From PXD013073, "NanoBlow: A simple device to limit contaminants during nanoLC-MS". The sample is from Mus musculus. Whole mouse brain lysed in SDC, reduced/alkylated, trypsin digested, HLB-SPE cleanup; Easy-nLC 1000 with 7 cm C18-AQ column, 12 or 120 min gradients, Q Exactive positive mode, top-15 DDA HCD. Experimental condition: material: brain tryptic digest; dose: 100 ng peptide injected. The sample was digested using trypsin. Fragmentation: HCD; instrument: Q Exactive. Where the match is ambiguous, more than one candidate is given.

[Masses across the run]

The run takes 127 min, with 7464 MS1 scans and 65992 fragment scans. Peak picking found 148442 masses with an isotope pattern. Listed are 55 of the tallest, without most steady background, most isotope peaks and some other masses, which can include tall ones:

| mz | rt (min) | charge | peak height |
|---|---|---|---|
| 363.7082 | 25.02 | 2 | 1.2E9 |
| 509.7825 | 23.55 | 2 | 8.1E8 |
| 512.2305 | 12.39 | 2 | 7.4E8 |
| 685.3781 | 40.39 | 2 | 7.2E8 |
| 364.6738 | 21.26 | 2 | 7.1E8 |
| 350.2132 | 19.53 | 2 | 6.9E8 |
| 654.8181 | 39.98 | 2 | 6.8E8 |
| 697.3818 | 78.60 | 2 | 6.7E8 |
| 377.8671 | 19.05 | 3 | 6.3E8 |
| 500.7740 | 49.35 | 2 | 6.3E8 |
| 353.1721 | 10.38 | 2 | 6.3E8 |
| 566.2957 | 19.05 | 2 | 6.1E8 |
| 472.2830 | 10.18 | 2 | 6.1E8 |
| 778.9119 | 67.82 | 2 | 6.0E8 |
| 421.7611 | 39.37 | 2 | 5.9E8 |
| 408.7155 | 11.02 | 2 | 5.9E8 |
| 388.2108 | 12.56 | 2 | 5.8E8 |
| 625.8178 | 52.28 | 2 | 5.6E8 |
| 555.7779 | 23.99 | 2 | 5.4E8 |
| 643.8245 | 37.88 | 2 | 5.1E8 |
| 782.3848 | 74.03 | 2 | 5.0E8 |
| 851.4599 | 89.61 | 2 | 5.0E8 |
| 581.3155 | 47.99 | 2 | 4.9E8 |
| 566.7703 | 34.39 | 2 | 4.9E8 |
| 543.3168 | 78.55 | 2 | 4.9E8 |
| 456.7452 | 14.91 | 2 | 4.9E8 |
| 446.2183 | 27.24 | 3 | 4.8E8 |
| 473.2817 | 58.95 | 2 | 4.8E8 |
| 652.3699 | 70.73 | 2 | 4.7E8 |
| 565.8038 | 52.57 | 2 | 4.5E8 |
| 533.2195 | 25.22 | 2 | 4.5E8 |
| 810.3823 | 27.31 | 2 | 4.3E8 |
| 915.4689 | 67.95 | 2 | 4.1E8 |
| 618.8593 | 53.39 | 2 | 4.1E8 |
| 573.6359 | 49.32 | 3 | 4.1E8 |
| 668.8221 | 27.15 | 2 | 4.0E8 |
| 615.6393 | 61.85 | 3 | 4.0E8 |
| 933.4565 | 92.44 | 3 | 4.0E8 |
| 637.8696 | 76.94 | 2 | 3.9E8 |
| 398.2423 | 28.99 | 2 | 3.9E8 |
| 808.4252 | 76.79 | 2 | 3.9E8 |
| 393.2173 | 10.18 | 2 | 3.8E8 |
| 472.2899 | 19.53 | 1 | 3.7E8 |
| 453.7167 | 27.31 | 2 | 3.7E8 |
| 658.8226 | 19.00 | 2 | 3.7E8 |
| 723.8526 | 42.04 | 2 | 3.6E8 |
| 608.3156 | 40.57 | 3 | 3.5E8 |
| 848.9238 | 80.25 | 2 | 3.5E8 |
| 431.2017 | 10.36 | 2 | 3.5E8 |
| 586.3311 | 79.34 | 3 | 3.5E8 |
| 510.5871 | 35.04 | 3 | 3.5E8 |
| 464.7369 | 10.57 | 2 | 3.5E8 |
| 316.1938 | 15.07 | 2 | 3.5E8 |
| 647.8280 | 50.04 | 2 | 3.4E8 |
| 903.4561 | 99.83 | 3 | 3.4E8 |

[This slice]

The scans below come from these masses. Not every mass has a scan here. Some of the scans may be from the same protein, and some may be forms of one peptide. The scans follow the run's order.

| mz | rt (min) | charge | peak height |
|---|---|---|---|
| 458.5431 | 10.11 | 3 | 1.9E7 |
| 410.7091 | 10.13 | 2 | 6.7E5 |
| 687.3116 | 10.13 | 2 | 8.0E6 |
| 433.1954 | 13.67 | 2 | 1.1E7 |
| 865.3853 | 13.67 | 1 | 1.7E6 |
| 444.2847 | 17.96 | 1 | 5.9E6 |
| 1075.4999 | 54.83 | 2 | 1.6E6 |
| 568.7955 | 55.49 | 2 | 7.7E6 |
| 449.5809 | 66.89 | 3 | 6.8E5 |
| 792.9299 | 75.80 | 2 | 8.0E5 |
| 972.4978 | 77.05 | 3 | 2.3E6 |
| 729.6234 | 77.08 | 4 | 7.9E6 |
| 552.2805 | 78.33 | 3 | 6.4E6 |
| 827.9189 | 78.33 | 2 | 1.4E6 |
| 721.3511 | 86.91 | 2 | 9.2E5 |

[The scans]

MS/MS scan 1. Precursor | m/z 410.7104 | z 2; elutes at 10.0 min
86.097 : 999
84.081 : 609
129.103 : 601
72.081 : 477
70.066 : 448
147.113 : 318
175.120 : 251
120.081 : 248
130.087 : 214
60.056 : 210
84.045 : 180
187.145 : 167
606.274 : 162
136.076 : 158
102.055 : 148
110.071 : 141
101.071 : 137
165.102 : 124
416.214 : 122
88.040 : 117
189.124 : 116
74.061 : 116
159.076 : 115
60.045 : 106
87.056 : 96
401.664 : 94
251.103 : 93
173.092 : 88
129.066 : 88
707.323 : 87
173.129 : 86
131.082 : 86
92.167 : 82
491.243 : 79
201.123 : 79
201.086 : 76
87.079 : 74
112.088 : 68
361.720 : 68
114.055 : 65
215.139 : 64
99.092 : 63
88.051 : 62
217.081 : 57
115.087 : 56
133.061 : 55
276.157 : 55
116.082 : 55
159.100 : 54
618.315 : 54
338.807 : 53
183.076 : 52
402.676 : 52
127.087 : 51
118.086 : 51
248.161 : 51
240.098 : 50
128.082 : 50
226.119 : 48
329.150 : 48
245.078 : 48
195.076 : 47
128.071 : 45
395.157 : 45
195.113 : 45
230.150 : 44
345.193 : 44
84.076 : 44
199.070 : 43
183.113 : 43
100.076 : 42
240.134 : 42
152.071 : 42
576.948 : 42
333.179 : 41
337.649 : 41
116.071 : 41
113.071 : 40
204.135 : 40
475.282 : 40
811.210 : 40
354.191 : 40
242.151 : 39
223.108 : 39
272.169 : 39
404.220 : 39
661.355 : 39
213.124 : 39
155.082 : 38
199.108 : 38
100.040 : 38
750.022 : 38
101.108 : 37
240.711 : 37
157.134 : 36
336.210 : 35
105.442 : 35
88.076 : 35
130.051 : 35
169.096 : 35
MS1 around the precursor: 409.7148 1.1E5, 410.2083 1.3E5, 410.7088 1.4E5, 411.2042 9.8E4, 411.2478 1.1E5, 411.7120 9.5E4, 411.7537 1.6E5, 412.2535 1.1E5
Sequences that fit:
- LTDSAGEK, 99%
Protein: UBX domain-containing protein 6 (Ubxn6, Q99PL6)
Identified fragments: 147.113 (y1), 276.157 (y2), 333.179 (y3), 404.220 (y4), 491.243 (y5), 606.274 (y6), 707.323 (y7), 215.139 (b2), 129.103 (y1-H2O), 130.087 (y1-NH3), 187.145 (a2), 60.045 (Imm-S), 74.061 (Imm-T), 84.045 (Imm-E-H2O), 84.081 (Imm-K-NH3), 86.097 (Imm-L/I), 88.040 (Imm-D), 101.108 (Imm-K), 102.055 (Imm-E)

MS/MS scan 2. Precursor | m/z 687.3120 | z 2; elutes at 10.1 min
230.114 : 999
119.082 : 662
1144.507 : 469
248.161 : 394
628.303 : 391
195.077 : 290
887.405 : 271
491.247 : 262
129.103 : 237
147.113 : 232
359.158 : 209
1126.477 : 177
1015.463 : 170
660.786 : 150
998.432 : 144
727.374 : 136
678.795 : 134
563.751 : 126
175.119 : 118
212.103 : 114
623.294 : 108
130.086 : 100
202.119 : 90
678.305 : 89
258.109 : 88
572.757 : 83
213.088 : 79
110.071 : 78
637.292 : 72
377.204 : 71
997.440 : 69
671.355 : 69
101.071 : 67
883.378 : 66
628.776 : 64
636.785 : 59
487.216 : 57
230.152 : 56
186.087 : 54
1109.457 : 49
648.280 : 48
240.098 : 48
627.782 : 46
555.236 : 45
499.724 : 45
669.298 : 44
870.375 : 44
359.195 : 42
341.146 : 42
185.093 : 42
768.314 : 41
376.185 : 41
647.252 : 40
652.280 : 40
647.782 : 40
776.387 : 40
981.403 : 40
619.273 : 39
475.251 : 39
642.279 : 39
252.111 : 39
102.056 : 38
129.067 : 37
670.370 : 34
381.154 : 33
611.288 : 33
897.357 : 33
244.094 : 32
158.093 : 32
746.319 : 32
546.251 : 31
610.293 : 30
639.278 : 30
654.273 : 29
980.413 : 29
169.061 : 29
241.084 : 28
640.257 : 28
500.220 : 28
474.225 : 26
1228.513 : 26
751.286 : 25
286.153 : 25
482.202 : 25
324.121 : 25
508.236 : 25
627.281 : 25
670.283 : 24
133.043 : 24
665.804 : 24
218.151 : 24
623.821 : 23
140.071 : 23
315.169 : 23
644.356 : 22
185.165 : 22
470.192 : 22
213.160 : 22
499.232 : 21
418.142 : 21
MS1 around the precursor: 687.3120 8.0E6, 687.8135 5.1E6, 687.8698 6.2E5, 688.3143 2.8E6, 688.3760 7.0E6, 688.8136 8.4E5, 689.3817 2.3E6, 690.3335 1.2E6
Sequences that fit:
- TQEQC(cam)VHNETK, 99%
Protein: Dynamin-like GTPase OPA1, mitochondrial (Opa1, P58281)
Identified fragments: 147.113 (y1), 248.161 (y2), 377.204 (y3), 491.247 (y4), 628.303 (y5), 727.374 (y6), 887.405 (y7), 1015.463 (y8), 508.236 (y8^2), 1144.507 (y9), 572.757 (y9^2), 636.785 (y10^2), 230.114 (b2), 359.158 (b3), 487.216 (b4), 647.252 (b5), 746.319 (b6), 883.378 (b7), 129.103 (y1-H2O), 130.086 (y1-NH3), 230.152 (y2-H2O), 359.195 (y3-H2O), 474.225 (y4-NH3), 610.293 (y5-H2O), 870.375 (y7-NH3), 998.432 (y8-NH3), 499.232 (y8-H2O^2), 499.724 (y8-NH3^2), 563.751 (y9-H2O^2), 627.782 (y10-H2O^2), 212.103 (b2-H2O), 213.088 (b2-NH3), 341.146 (b3-H2O), 470.192 (b4-NH3), 202.119 (a2), 678.305 (parent-H2O^2), 678.795 (parent-NH3^2), 240.098 (internal-QE-H2O), 244.094 (internal-NE), 252.111 (internal-HN), 258.109 (internal-QE), 381.154 (internal-HNE), 418.142 (internal-EQC(cam)), 482.202 (internal-HNET), 101.071 (Imm-Q), 102.056 (Imm-E), 110.071 (Imm-H), 133.043 (Imm-C(cam)), 637.292 (y10^2+i)

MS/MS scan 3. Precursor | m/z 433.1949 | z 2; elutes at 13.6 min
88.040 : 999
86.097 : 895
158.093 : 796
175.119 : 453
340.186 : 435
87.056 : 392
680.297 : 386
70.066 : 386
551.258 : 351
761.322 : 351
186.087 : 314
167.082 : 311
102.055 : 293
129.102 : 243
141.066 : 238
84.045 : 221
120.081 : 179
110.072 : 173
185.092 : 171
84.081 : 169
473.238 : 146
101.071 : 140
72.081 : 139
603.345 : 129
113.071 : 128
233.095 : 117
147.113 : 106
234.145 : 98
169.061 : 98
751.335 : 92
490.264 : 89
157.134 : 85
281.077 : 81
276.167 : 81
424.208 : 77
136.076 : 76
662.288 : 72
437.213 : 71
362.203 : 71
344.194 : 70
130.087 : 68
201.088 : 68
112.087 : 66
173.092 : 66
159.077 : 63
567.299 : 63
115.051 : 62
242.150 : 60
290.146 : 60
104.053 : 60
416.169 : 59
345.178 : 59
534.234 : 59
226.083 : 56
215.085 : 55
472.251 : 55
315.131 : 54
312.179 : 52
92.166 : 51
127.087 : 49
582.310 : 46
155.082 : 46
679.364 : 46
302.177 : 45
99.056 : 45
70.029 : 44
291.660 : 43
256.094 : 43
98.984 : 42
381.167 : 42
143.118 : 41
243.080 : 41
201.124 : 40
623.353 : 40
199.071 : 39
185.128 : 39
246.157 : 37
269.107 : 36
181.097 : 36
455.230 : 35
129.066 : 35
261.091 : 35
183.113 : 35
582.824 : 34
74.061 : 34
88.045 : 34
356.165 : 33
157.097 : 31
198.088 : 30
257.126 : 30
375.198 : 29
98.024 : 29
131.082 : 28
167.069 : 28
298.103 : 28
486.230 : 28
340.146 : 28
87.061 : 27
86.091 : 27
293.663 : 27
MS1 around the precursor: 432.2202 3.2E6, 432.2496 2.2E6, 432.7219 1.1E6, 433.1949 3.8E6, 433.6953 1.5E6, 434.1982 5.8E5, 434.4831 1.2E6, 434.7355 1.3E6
Sequences that fit:
- NAENFDR, 99%
Protein: Isoform Beta-II of Protein kinase C beta type (Prkcb, P68404-2)
Identified fragments: 175.119 (y1), 290.146 (y2), 437.213 (y3), 551.258 (y4), 680.297 (y5), 751.335 (y6), 186.087 (b2), 315.131 (b3), 534.234 (y4-NH3), 662.288 (y5-H2O), 169.061 (b2-NH3), 298.103 (b3-NH3), 87.056 (a1), 158.093 (a2), 84.045 (Imm-E-H2O), 88.040 (Imm-D), 102.055 (Imm-E), 112.087 (Imm-R-NH3), 120.081 (Imm-F)

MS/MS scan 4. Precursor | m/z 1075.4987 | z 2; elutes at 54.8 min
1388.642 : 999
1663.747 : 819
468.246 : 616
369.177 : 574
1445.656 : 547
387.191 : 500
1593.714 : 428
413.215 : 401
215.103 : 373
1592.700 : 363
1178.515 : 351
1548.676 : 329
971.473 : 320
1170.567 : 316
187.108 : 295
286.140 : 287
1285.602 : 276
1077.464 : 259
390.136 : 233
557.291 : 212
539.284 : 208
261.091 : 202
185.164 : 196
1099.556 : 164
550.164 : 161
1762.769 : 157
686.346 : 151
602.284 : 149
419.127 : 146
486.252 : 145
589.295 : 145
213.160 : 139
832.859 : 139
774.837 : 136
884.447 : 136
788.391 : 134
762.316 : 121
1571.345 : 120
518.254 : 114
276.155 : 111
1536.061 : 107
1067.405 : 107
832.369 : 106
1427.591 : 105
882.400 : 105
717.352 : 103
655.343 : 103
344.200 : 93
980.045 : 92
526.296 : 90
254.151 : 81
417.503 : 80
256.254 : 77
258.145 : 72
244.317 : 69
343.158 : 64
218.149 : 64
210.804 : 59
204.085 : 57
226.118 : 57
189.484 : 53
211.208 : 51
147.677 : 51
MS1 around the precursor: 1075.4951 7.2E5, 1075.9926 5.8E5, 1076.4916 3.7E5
Sequences that fit:
- LVMEEC(cam)PLTC(cam)EAQANDAAK, 90%
Protein: Raftlin-2 (Rftn2, Q8CHX7)
Identified fragments: 218.149 (y2), 518.254 (y5), 589.295 (y6), 717.352 (y7), 788.391 (y8), 1077.464 (y10), 1178.515 (y11), 1388.642 (y13), 1548.676 (y14), 774.837 (y14^2), 213.160 (b2), 344.200 (b3), 602.284 (b5), 762.316 (b6), 387.191 (y4-NH3), 185.164 (a2), 550.164 (internal-MEEC(cam))
Probable co-eluting peptide: DVATVAFC(cam)DAQSTQEIHEK [z=2] - 215.103 (b2), 276.155 (y2), 286.140 (b3), 413.215 (y3), 486.252 (b5), 526.296 (y4), 557.291 (b6), 655.343 (y5), 884.447 (y7), 971.473 (y8), 1170.567 (y10), 1285.602 (y11), 1592.700 (y13), 1663.747 (y14)

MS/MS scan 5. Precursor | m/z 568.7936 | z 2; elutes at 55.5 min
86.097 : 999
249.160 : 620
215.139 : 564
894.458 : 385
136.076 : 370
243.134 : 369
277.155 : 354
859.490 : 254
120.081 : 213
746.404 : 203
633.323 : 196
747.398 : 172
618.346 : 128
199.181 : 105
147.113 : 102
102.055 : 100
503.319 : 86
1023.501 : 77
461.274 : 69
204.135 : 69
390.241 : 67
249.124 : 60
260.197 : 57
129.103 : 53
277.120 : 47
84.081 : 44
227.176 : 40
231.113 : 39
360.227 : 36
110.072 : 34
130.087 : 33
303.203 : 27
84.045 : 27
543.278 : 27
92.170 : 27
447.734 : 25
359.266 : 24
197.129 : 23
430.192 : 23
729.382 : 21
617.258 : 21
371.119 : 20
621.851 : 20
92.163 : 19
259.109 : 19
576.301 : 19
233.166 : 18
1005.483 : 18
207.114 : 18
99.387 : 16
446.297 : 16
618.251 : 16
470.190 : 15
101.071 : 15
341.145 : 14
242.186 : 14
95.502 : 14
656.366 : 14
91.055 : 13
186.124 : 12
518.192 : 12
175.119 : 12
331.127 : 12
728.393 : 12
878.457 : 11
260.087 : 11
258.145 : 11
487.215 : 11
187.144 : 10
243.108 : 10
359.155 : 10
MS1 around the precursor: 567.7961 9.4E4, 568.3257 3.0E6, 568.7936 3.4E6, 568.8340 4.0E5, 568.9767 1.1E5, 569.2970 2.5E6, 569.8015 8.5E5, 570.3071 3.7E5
Sequences that fit:
- LEFEDGSVLK, 99%
Protein: Ubiquitin carboxyl-terminal hydrolase isozyme L1 (Uchl1, Q9R0P9)
Identified fragments: 147.113 (y1), 260.197 (y2), 359.266 (y3), 446.297 (y4), 503.319 (y5), 618.346 (y6), 894.458 (y8), 447.734 (y8^2), 1023.501 (y9), 243.134 (b2), 129.103 (y1-H2O), 130.087 (y1-NH3), 242.186 (y2-H2O), 729.382 (y7-H2O), 1005.483 (y9-H2O), 215.139 (a2), 249.124 (internal-EF-CO), 259.109 (internal-EF-H2O), 260.087 (internal-DGS), 277.120 (internal-EF), 359.155 (internal-DGSV), 84.045 (Imm-E-H2O), 84.081 (Imm-K-NH3), 86.097 (Imm-L/I), 102.055 (Imm-E), 120.081 (Imm-F)

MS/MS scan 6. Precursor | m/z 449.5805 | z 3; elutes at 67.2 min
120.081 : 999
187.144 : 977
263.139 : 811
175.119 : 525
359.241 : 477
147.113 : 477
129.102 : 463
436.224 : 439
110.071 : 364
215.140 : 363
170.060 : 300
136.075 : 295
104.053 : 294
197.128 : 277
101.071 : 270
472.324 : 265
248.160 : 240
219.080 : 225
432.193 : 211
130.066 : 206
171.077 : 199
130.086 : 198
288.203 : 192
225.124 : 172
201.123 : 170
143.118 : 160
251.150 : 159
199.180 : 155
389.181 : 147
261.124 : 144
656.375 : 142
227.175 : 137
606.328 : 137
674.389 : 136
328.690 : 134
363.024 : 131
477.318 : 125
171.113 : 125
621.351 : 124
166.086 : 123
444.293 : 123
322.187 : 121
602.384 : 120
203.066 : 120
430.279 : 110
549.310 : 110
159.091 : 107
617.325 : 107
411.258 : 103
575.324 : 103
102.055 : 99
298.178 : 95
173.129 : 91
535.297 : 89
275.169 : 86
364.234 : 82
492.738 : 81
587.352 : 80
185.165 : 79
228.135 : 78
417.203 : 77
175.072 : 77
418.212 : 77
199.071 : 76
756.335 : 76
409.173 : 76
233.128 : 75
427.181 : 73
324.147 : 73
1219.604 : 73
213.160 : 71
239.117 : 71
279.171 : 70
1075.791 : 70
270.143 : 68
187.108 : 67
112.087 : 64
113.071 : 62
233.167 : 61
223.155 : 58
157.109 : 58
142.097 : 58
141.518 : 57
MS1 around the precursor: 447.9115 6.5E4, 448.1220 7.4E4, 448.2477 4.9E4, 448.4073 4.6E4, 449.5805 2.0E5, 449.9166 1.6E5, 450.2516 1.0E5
Sequences that fit: no peptide assigned

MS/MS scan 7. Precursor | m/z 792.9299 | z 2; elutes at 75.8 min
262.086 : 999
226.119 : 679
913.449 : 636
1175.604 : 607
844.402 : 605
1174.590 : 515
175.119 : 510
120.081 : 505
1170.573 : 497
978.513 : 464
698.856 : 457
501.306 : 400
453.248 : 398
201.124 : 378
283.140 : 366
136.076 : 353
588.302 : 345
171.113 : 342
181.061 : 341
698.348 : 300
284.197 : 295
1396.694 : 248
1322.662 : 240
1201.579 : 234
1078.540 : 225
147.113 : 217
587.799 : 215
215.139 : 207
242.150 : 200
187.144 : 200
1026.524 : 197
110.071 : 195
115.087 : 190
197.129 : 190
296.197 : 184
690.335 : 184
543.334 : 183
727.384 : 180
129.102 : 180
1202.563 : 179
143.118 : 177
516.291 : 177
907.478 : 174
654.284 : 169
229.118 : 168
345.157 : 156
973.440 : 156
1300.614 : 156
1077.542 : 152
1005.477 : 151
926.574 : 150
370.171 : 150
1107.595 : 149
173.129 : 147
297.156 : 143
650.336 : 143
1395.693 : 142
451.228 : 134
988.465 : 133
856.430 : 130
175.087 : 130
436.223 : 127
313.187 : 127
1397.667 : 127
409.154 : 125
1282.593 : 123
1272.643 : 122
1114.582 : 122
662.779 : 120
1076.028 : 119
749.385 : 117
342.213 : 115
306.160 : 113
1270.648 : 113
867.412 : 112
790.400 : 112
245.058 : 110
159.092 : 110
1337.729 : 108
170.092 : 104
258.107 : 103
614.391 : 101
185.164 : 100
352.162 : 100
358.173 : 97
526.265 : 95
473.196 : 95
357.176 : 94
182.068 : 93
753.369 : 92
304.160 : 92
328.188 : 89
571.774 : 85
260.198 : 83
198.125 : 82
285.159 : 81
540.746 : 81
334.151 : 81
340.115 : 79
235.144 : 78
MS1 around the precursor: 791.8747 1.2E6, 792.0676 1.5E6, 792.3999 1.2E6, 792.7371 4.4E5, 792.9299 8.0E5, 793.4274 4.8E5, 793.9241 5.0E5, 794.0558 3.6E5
Sequences that fit:
- AGEQSWIQALPSVAK, 55%
Protein: D-glutamate cyclase, mitochondrial (Dglucy, Q8BH86), if the peptide is right
Identified fragments: 147.113 (y1), 501.306 (y5), 614.391 (y6), 926.574 (y9), 258.107 (b3), 473.196 (b5), 129.102 (y1-H2O), 201.124 (y2-NH3), 159.092 (Imm-W)

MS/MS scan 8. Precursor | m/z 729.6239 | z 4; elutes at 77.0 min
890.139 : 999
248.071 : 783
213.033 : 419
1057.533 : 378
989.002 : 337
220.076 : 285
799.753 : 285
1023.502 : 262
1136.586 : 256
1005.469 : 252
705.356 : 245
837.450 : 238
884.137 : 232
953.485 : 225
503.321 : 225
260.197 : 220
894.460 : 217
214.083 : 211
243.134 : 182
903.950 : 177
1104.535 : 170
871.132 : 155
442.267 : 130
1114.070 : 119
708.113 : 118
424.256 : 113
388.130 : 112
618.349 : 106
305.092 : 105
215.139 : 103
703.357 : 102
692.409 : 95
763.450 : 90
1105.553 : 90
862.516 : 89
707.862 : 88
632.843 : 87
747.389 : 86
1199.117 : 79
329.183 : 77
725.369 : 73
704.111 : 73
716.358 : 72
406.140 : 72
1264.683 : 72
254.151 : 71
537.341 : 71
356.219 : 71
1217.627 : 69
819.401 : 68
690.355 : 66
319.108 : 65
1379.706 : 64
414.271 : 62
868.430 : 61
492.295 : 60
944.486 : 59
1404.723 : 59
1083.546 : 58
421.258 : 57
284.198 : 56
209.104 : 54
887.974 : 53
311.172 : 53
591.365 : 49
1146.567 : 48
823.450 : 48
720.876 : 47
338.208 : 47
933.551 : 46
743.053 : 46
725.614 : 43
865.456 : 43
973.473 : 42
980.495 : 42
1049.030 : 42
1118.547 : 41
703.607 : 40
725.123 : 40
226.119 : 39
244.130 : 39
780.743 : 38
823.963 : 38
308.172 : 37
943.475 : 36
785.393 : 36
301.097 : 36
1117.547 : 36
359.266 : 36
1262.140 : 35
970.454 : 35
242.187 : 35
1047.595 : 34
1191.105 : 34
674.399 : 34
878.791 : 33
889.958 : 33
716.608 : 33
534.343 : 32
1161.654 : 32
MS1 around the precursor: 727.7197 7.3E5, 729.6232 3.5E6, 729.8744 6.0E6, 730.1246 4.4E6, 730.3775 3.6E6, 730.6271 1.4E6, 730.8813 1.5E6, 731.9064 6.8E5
Compared with scan 5, the neutral mass is about 1778.89 Da heavier. The peaks in common include scan 5's y2, y3, y5, y6, y8 and y9.
Sequences that fit:
- SC(cam)GTIGLIHAVANNQDKLEFEDGSVLK, 99%
Protein: Ubiquitin carboxyl-terminal hydrolase isozyme L1 (Uchl1, Q9R0P9)
Identified fragments: 260.197 (y2), 359.266 (y3), 503.321 (y5), 618.349 (y6), 747.389 (y7), 894.460 (y8), 1023.502 (y9), 1136.586 (y10), 1264.683 (y11), 632.843 (y11^2), 1379.706 (y12), 690.355 (y12^2), 868.430 (y15^2), 903.950 (y16^2), 953.485 (y17^2), 989.002 (y18^2), 1057.533 (y19^2), 705.356 (y19^3), 1114.070 (y20^2), 743.053 (y20^3), 780.743 (y21^3), 1199.117 (y22^2), 799.753 (y22^3), 837.450 (y23^3), 871.132 (y24^3), 890.139 (y25^3), 943.475 (y26^3), 707.862 (y26^4), 248.071 (b2), 305.092 (b3), 406.140 (b4), 242.187 (y2-H2O), 215.139 (y4-NH3^2), 944.486 (y17-H2O^2), 980.495 (y18-NH3^2), 1105.553 (y20-NH3^2), 388.130 (b4-H2O), 220.076 (a2), 725.123 (parent-H2O^4), 725.369 (parent-NH3^4), 209.104 (internal-HA), 243.134 (internal-LE), 244.130 (internal-DK), 284.198 (internal-IGL), 301.097 (internal-C(cam)GT-H2O), 308.172 (internal-HAV), 319.108 (internal-C(cam)GT), 329.183 (internal-GTIG), 421.258 (internal-GLIH), 708.113 (y26^4+i), 725.614 (parent-NH3^4+i)

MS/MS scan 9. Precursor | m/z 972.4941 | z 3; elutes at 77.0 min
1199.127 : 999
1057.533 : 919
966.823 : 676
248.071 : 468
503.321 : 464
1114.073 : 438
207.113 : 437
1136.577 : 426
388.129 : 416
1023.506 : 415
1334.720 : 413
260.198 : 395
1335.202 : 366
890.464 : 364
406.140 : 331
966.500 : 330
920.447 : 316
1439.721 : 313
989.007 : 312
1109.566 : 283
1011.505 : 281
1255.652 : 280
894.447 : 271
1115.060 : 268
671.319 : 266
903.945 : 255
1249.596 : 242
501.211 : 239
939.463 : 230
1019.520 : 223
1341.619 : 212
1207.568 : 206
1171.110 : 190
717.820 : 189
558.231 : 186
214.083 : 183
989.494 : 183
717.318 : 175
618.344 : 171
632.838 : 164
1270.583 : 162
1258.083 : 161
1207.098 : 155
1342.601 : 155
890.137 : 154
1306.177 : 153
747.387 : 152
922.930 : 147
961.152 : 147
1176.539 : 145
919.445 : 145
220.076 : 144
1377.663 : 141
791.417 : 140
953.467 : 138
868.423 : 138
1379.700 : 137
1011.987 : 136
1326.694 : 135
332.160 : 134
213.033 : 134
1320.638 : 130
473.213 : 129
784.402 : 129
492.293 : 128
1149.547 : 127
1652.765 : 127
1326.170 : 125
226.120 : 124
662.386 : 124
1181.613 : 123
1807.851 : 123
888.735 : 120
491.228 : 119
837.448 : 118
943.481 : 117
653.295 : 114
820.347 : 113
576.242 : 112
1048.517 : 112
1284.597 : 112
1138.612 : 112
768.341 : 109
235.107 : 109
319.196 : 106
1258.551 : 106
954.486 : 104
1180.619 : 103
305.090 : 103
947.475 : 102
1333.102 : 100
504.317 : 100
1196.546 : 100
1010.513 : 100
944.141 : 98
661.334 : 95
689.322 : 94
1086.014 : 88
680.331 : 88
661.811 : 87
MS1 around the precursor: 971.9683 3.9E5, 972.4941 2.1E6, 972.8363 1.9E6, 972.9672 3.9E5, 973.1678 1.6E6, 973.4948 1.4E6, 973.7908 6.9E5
Same neutral mass as scan 8, in a different charge state and at about the same time. The peaks in common include scan 8's y16^2, y17^2, y18^2, y19^2, y20^2, y22^2, y25^3 and y26^3.
Sequences that fit:
- SC(cam)GTIGLIHAVANNQDKLEFEDGSVLK, 99%
Protein: Ubiquitin carboxyl-terminal hydrolase isozyme L1 (Uchl1, Q9R0P9)
Identified fragments: 260.198 (y2), 503.321 (y5), 618.344 (y6), 747.387 (y7), 894.447 (y8), 1023.506 (y9), 1136.577 (y10), 632.838 (y11^2), 1379.700 (y12), 868.423 (y15^2), 903.945 (y16^2), 953.467 (y17^2), 989.007 (y18^2), 1057.533 (y19^2), 1114.073 (y20^2), 1199.127 (y22^2), 1255.652 (y23^2), 1306.177 (y24^2), 1334.720 (y25^2), 890.137 (y25^3), 943.481 (y26^3), 248.071 (b2), 305.090 (b3), 406.140 (b4), 576.242 (b6), 689.322 (b7), 939.463 (b9), 1010.513 (b10), 1109.566 (b11), 1180.619 (b12), 1011.505 (b19^2), 1149.547 (b21^2), 1207.098 (b22^2), 1048.517 (y19-H2O^2), 1326.170 (y25-NH3^2), 388.129 (b4-H2O), 501.211 (b5-H2O), 558.231 (b6-H2O), 671.319 (b7-H2O), 784.402 (b8-H2O), 1270.583 (b24-NH3^2), 220.076 (a2), 661.334 (a7), 966.500 (parent-H2O^3), 966.823 (parent-NH3^3), 890.464 (y25^3+i), 1181.613 (b12+i)

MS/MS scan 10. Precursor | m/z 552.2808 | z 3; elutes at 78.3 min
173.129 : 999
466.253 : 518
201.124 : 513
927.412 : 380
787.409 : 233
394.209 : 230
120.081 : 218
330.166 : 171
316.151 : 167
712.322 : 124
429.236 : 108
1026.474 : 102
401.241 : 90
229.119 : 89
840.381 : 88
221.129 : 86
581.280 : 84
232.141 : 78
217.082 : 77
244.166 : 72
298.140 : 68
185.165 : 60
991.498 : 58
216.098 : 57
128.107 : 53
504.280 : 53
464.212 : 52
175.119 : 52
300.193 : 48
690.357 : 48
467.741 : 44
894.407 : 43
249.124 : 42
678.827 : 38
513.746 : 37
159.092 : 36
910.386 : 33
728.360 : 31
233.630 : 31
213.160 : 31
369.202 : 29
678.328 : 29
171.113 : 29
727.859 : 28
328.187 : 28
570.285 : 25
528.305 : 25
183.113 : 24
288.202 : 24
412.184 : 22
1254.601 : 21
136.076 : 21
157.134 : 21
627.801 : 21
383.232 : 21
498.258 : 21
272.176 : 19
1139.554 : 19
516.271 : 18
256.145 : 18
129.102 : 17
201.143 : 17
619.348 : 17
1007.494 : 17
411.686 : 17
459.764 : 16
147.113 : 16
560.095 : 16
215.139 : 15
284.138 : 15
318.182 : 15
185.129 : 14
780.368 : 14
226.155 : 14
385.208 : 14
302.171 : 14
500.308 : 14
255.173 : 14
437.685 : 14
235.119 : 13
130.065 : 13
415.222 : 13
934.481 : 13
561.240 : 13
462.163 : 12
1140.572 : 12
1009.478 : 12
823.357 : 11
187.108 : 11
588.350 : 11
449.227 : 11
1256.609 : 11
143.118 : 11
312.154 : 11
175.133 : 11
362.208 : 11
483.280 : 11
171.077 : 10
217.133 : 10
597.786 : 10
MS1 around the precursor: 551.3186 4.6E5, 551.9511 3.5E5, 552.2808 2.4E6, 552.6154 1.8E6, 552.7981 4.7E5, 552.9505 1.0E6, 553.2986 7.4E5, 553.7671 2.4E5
Sequences that fit:
- SIVTDLVSQMDPHGR, 99%
Protein: Dynamin-like GTPase OPA1, mitochondrial (Opa1, P58281)
Identified fragments: 175.119 (y1), 232.141 (y2), 369.202 (y3), 466.253 (y4), 233.630 (y4^2), 581.280 (y5), 712.322 (y6), 840.381 (y7), 927.412 (y8), 464.212 (y8^2), 1026.474 (y9), 513.746 (y9^2), 1139.554 (y10), 570.285 (y10^2), 1254.601 (y11), 627.801 (y11^2), 678.328 (y12^2), 727.859 (y13^2), 201.124 (b2), 300.193 (b3), 401.241 (b4), 516.271 (b5), 449.227 (y4-NH3), 823.357 (y7-NH3), 411.686 (y7-H2O^2), 412.184 (y7-NH3^2), 910.386 (y8-NH3), 183.113 (b2-H2O), 383.232 (b4-H2O), 498.258 (b5-H2O), 173.129 (a2), 185.165 (internal-IV-CO), 187.108 (internal-VS), 213.160 (internal-IV), 216.098 (internal-SQ), 217.082 (internal-TD), 229.119 (internal-DL), 235.119 (internal-PH), 298.140 (internal-VTD-H2O), 312.154 (internal-TDL-H2O), 316.151 (internal-VTD), 328.187 (internal-DLV), 330.166 (internal-TDL), 415.222 (internal-DLVS), 429.236 (internal-IVTD), 462.163 (internal-SQMD), 678.827 (y12^2+i), 728.360 (y13^2+i)

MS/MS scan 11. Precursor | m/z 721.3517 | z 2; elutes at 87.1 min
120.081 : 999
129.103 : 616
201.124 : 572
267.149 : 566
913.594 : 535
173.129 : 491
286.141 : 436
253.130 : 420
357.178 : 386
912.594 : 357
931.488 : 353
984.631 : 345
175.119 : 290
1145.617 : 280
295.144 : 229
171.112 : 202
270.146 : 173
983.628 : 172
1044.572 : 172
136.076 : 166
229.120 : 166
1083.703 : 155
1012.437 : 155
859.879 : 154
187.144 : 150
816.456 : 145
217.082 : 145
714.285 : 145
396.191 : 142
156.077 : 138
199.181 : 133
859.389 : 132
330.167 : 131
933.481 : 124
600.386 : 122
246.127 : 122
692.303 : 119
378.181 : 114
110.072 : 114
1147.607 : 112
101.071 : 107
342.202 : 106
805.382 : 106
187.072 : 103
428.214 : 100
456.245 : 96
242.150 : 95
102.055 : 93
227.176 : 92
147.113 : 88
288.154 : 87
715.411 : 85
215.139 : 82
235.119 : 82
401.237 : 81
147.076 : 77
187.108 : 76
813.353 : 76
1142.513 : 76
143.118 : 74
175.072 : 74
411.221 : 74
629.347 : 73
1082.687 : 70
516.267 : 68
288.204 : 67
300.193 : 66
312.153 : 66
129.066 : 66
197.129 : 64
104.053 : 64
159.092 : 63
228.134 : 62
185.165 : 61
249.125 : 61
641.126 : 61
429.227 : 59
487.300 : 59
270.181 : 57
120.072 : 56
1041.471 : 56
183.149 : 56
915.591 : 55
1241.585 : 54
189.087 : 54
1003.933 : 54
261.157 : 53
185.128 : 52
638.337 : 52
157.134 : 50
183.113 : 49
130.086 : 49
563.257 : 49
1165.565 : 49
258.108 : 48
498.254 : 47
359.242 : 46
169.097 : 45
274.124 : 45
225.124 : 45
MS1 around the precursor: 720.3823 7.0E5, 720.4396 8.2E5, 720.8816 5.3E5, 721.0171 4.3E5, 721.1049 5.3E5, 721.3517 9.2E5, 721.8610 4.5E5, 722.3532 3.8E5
Relative to scan 10, this peptide measures about 213.13 Da lighter. The peaks in common include scan 10's b2, b3, b4 and b5. Shifted by that mass: that scan's y8 to 714.285 (y6 here), y9 to 813.353 (y7 here), y11 to 1041.471 (y9 here).
Sequences that fit:
- SIVTDLVSQMDPH, 99%
Protein: Dynamin-like GTPase OPA1, mitochondrial (Opa1, P58281)
Identified fragments: 156.077 (y1), 253.130 (y2), 714.285 (y6), 813.353 (y7), 1041.471 (y9), 1142.513 (y10), 1241.585 (y11), 201.124 (b2), 300.193 (b3), 401.237 (b4), 516.267 (b5), 629.347 (b6), 235.119 (y2-H2O), 563.257 (y10-NH3^2), 183.113 (b2-H2O), 498.254 (b5-H2O), 173.129 (a2), 101.071 (Imm-Q), 104.053 (Imm-M), 110.072 (Imm-H)

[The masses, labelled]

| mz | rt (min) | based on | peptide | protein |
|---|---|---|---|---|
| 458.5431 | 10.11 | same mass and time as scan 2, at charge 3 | TQEQC(cam)VHNETK | Opa1 |
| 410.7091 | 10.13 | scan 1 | LTDSAGEK | Ubxn6 |
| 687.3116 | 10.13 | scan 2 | TQEQC(cam)VHNETK | Opa1 |
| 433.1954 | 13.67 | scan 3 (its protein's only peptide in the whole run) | NAENFDR | Prkcb (rests on one peptide) |
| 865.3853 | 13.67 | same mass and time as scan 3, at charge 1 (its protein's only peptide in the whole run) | NAENFDR | Prkcb (rests on one peptide) |
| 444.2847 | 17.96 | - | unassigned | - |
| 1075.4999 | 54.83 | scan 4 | LVMEEC(cam)PLTC(cam)EAQANDAAK | Rftn2 |
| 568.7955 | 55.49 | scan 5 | LEFEDGSVLK | Uchl1 |
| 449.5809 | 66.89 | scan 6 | unassigned | - |
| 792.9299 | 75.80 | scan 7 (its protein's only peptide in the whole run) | AGEQSWIQALPSVAK (uncertain) | Dglucy, if the peptide is right (rests on one peptide) |
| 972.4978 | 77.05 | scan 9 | SC(cam)GTIGLIHAVANNQDKLEFEDGSVLK | Uchl1 |
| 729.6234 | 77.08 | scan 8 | SC(cam)GTIGLIHAVANNQDKLEFEDGSVLK | Uchl1 |
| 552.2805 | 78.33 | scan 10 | SIVTDLVSQMDPHGR | Opa1 |
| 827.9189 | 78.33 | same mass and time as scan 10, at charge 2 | SIVTDLVSQMDPHGR | Opa1 |
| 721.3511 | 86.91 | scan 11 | SIVTDLVSQMDPH | Opa1 |

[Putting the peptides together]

- Scans 2, 10 and 11: 3 peptides of Dynamin-like GTPase OPA1, mitochondrial (Opa1, P58281). These scans cover residues 446-460 and 782-792 of its 960 residues.
- Scans 5, 8 and 9: 2 peptides of Ubiquitin carboxyl-terminal hydrolase isozyme L1 (Uchl1, Q9R0P9). These scans cover residues 89-115 of its 223 residues.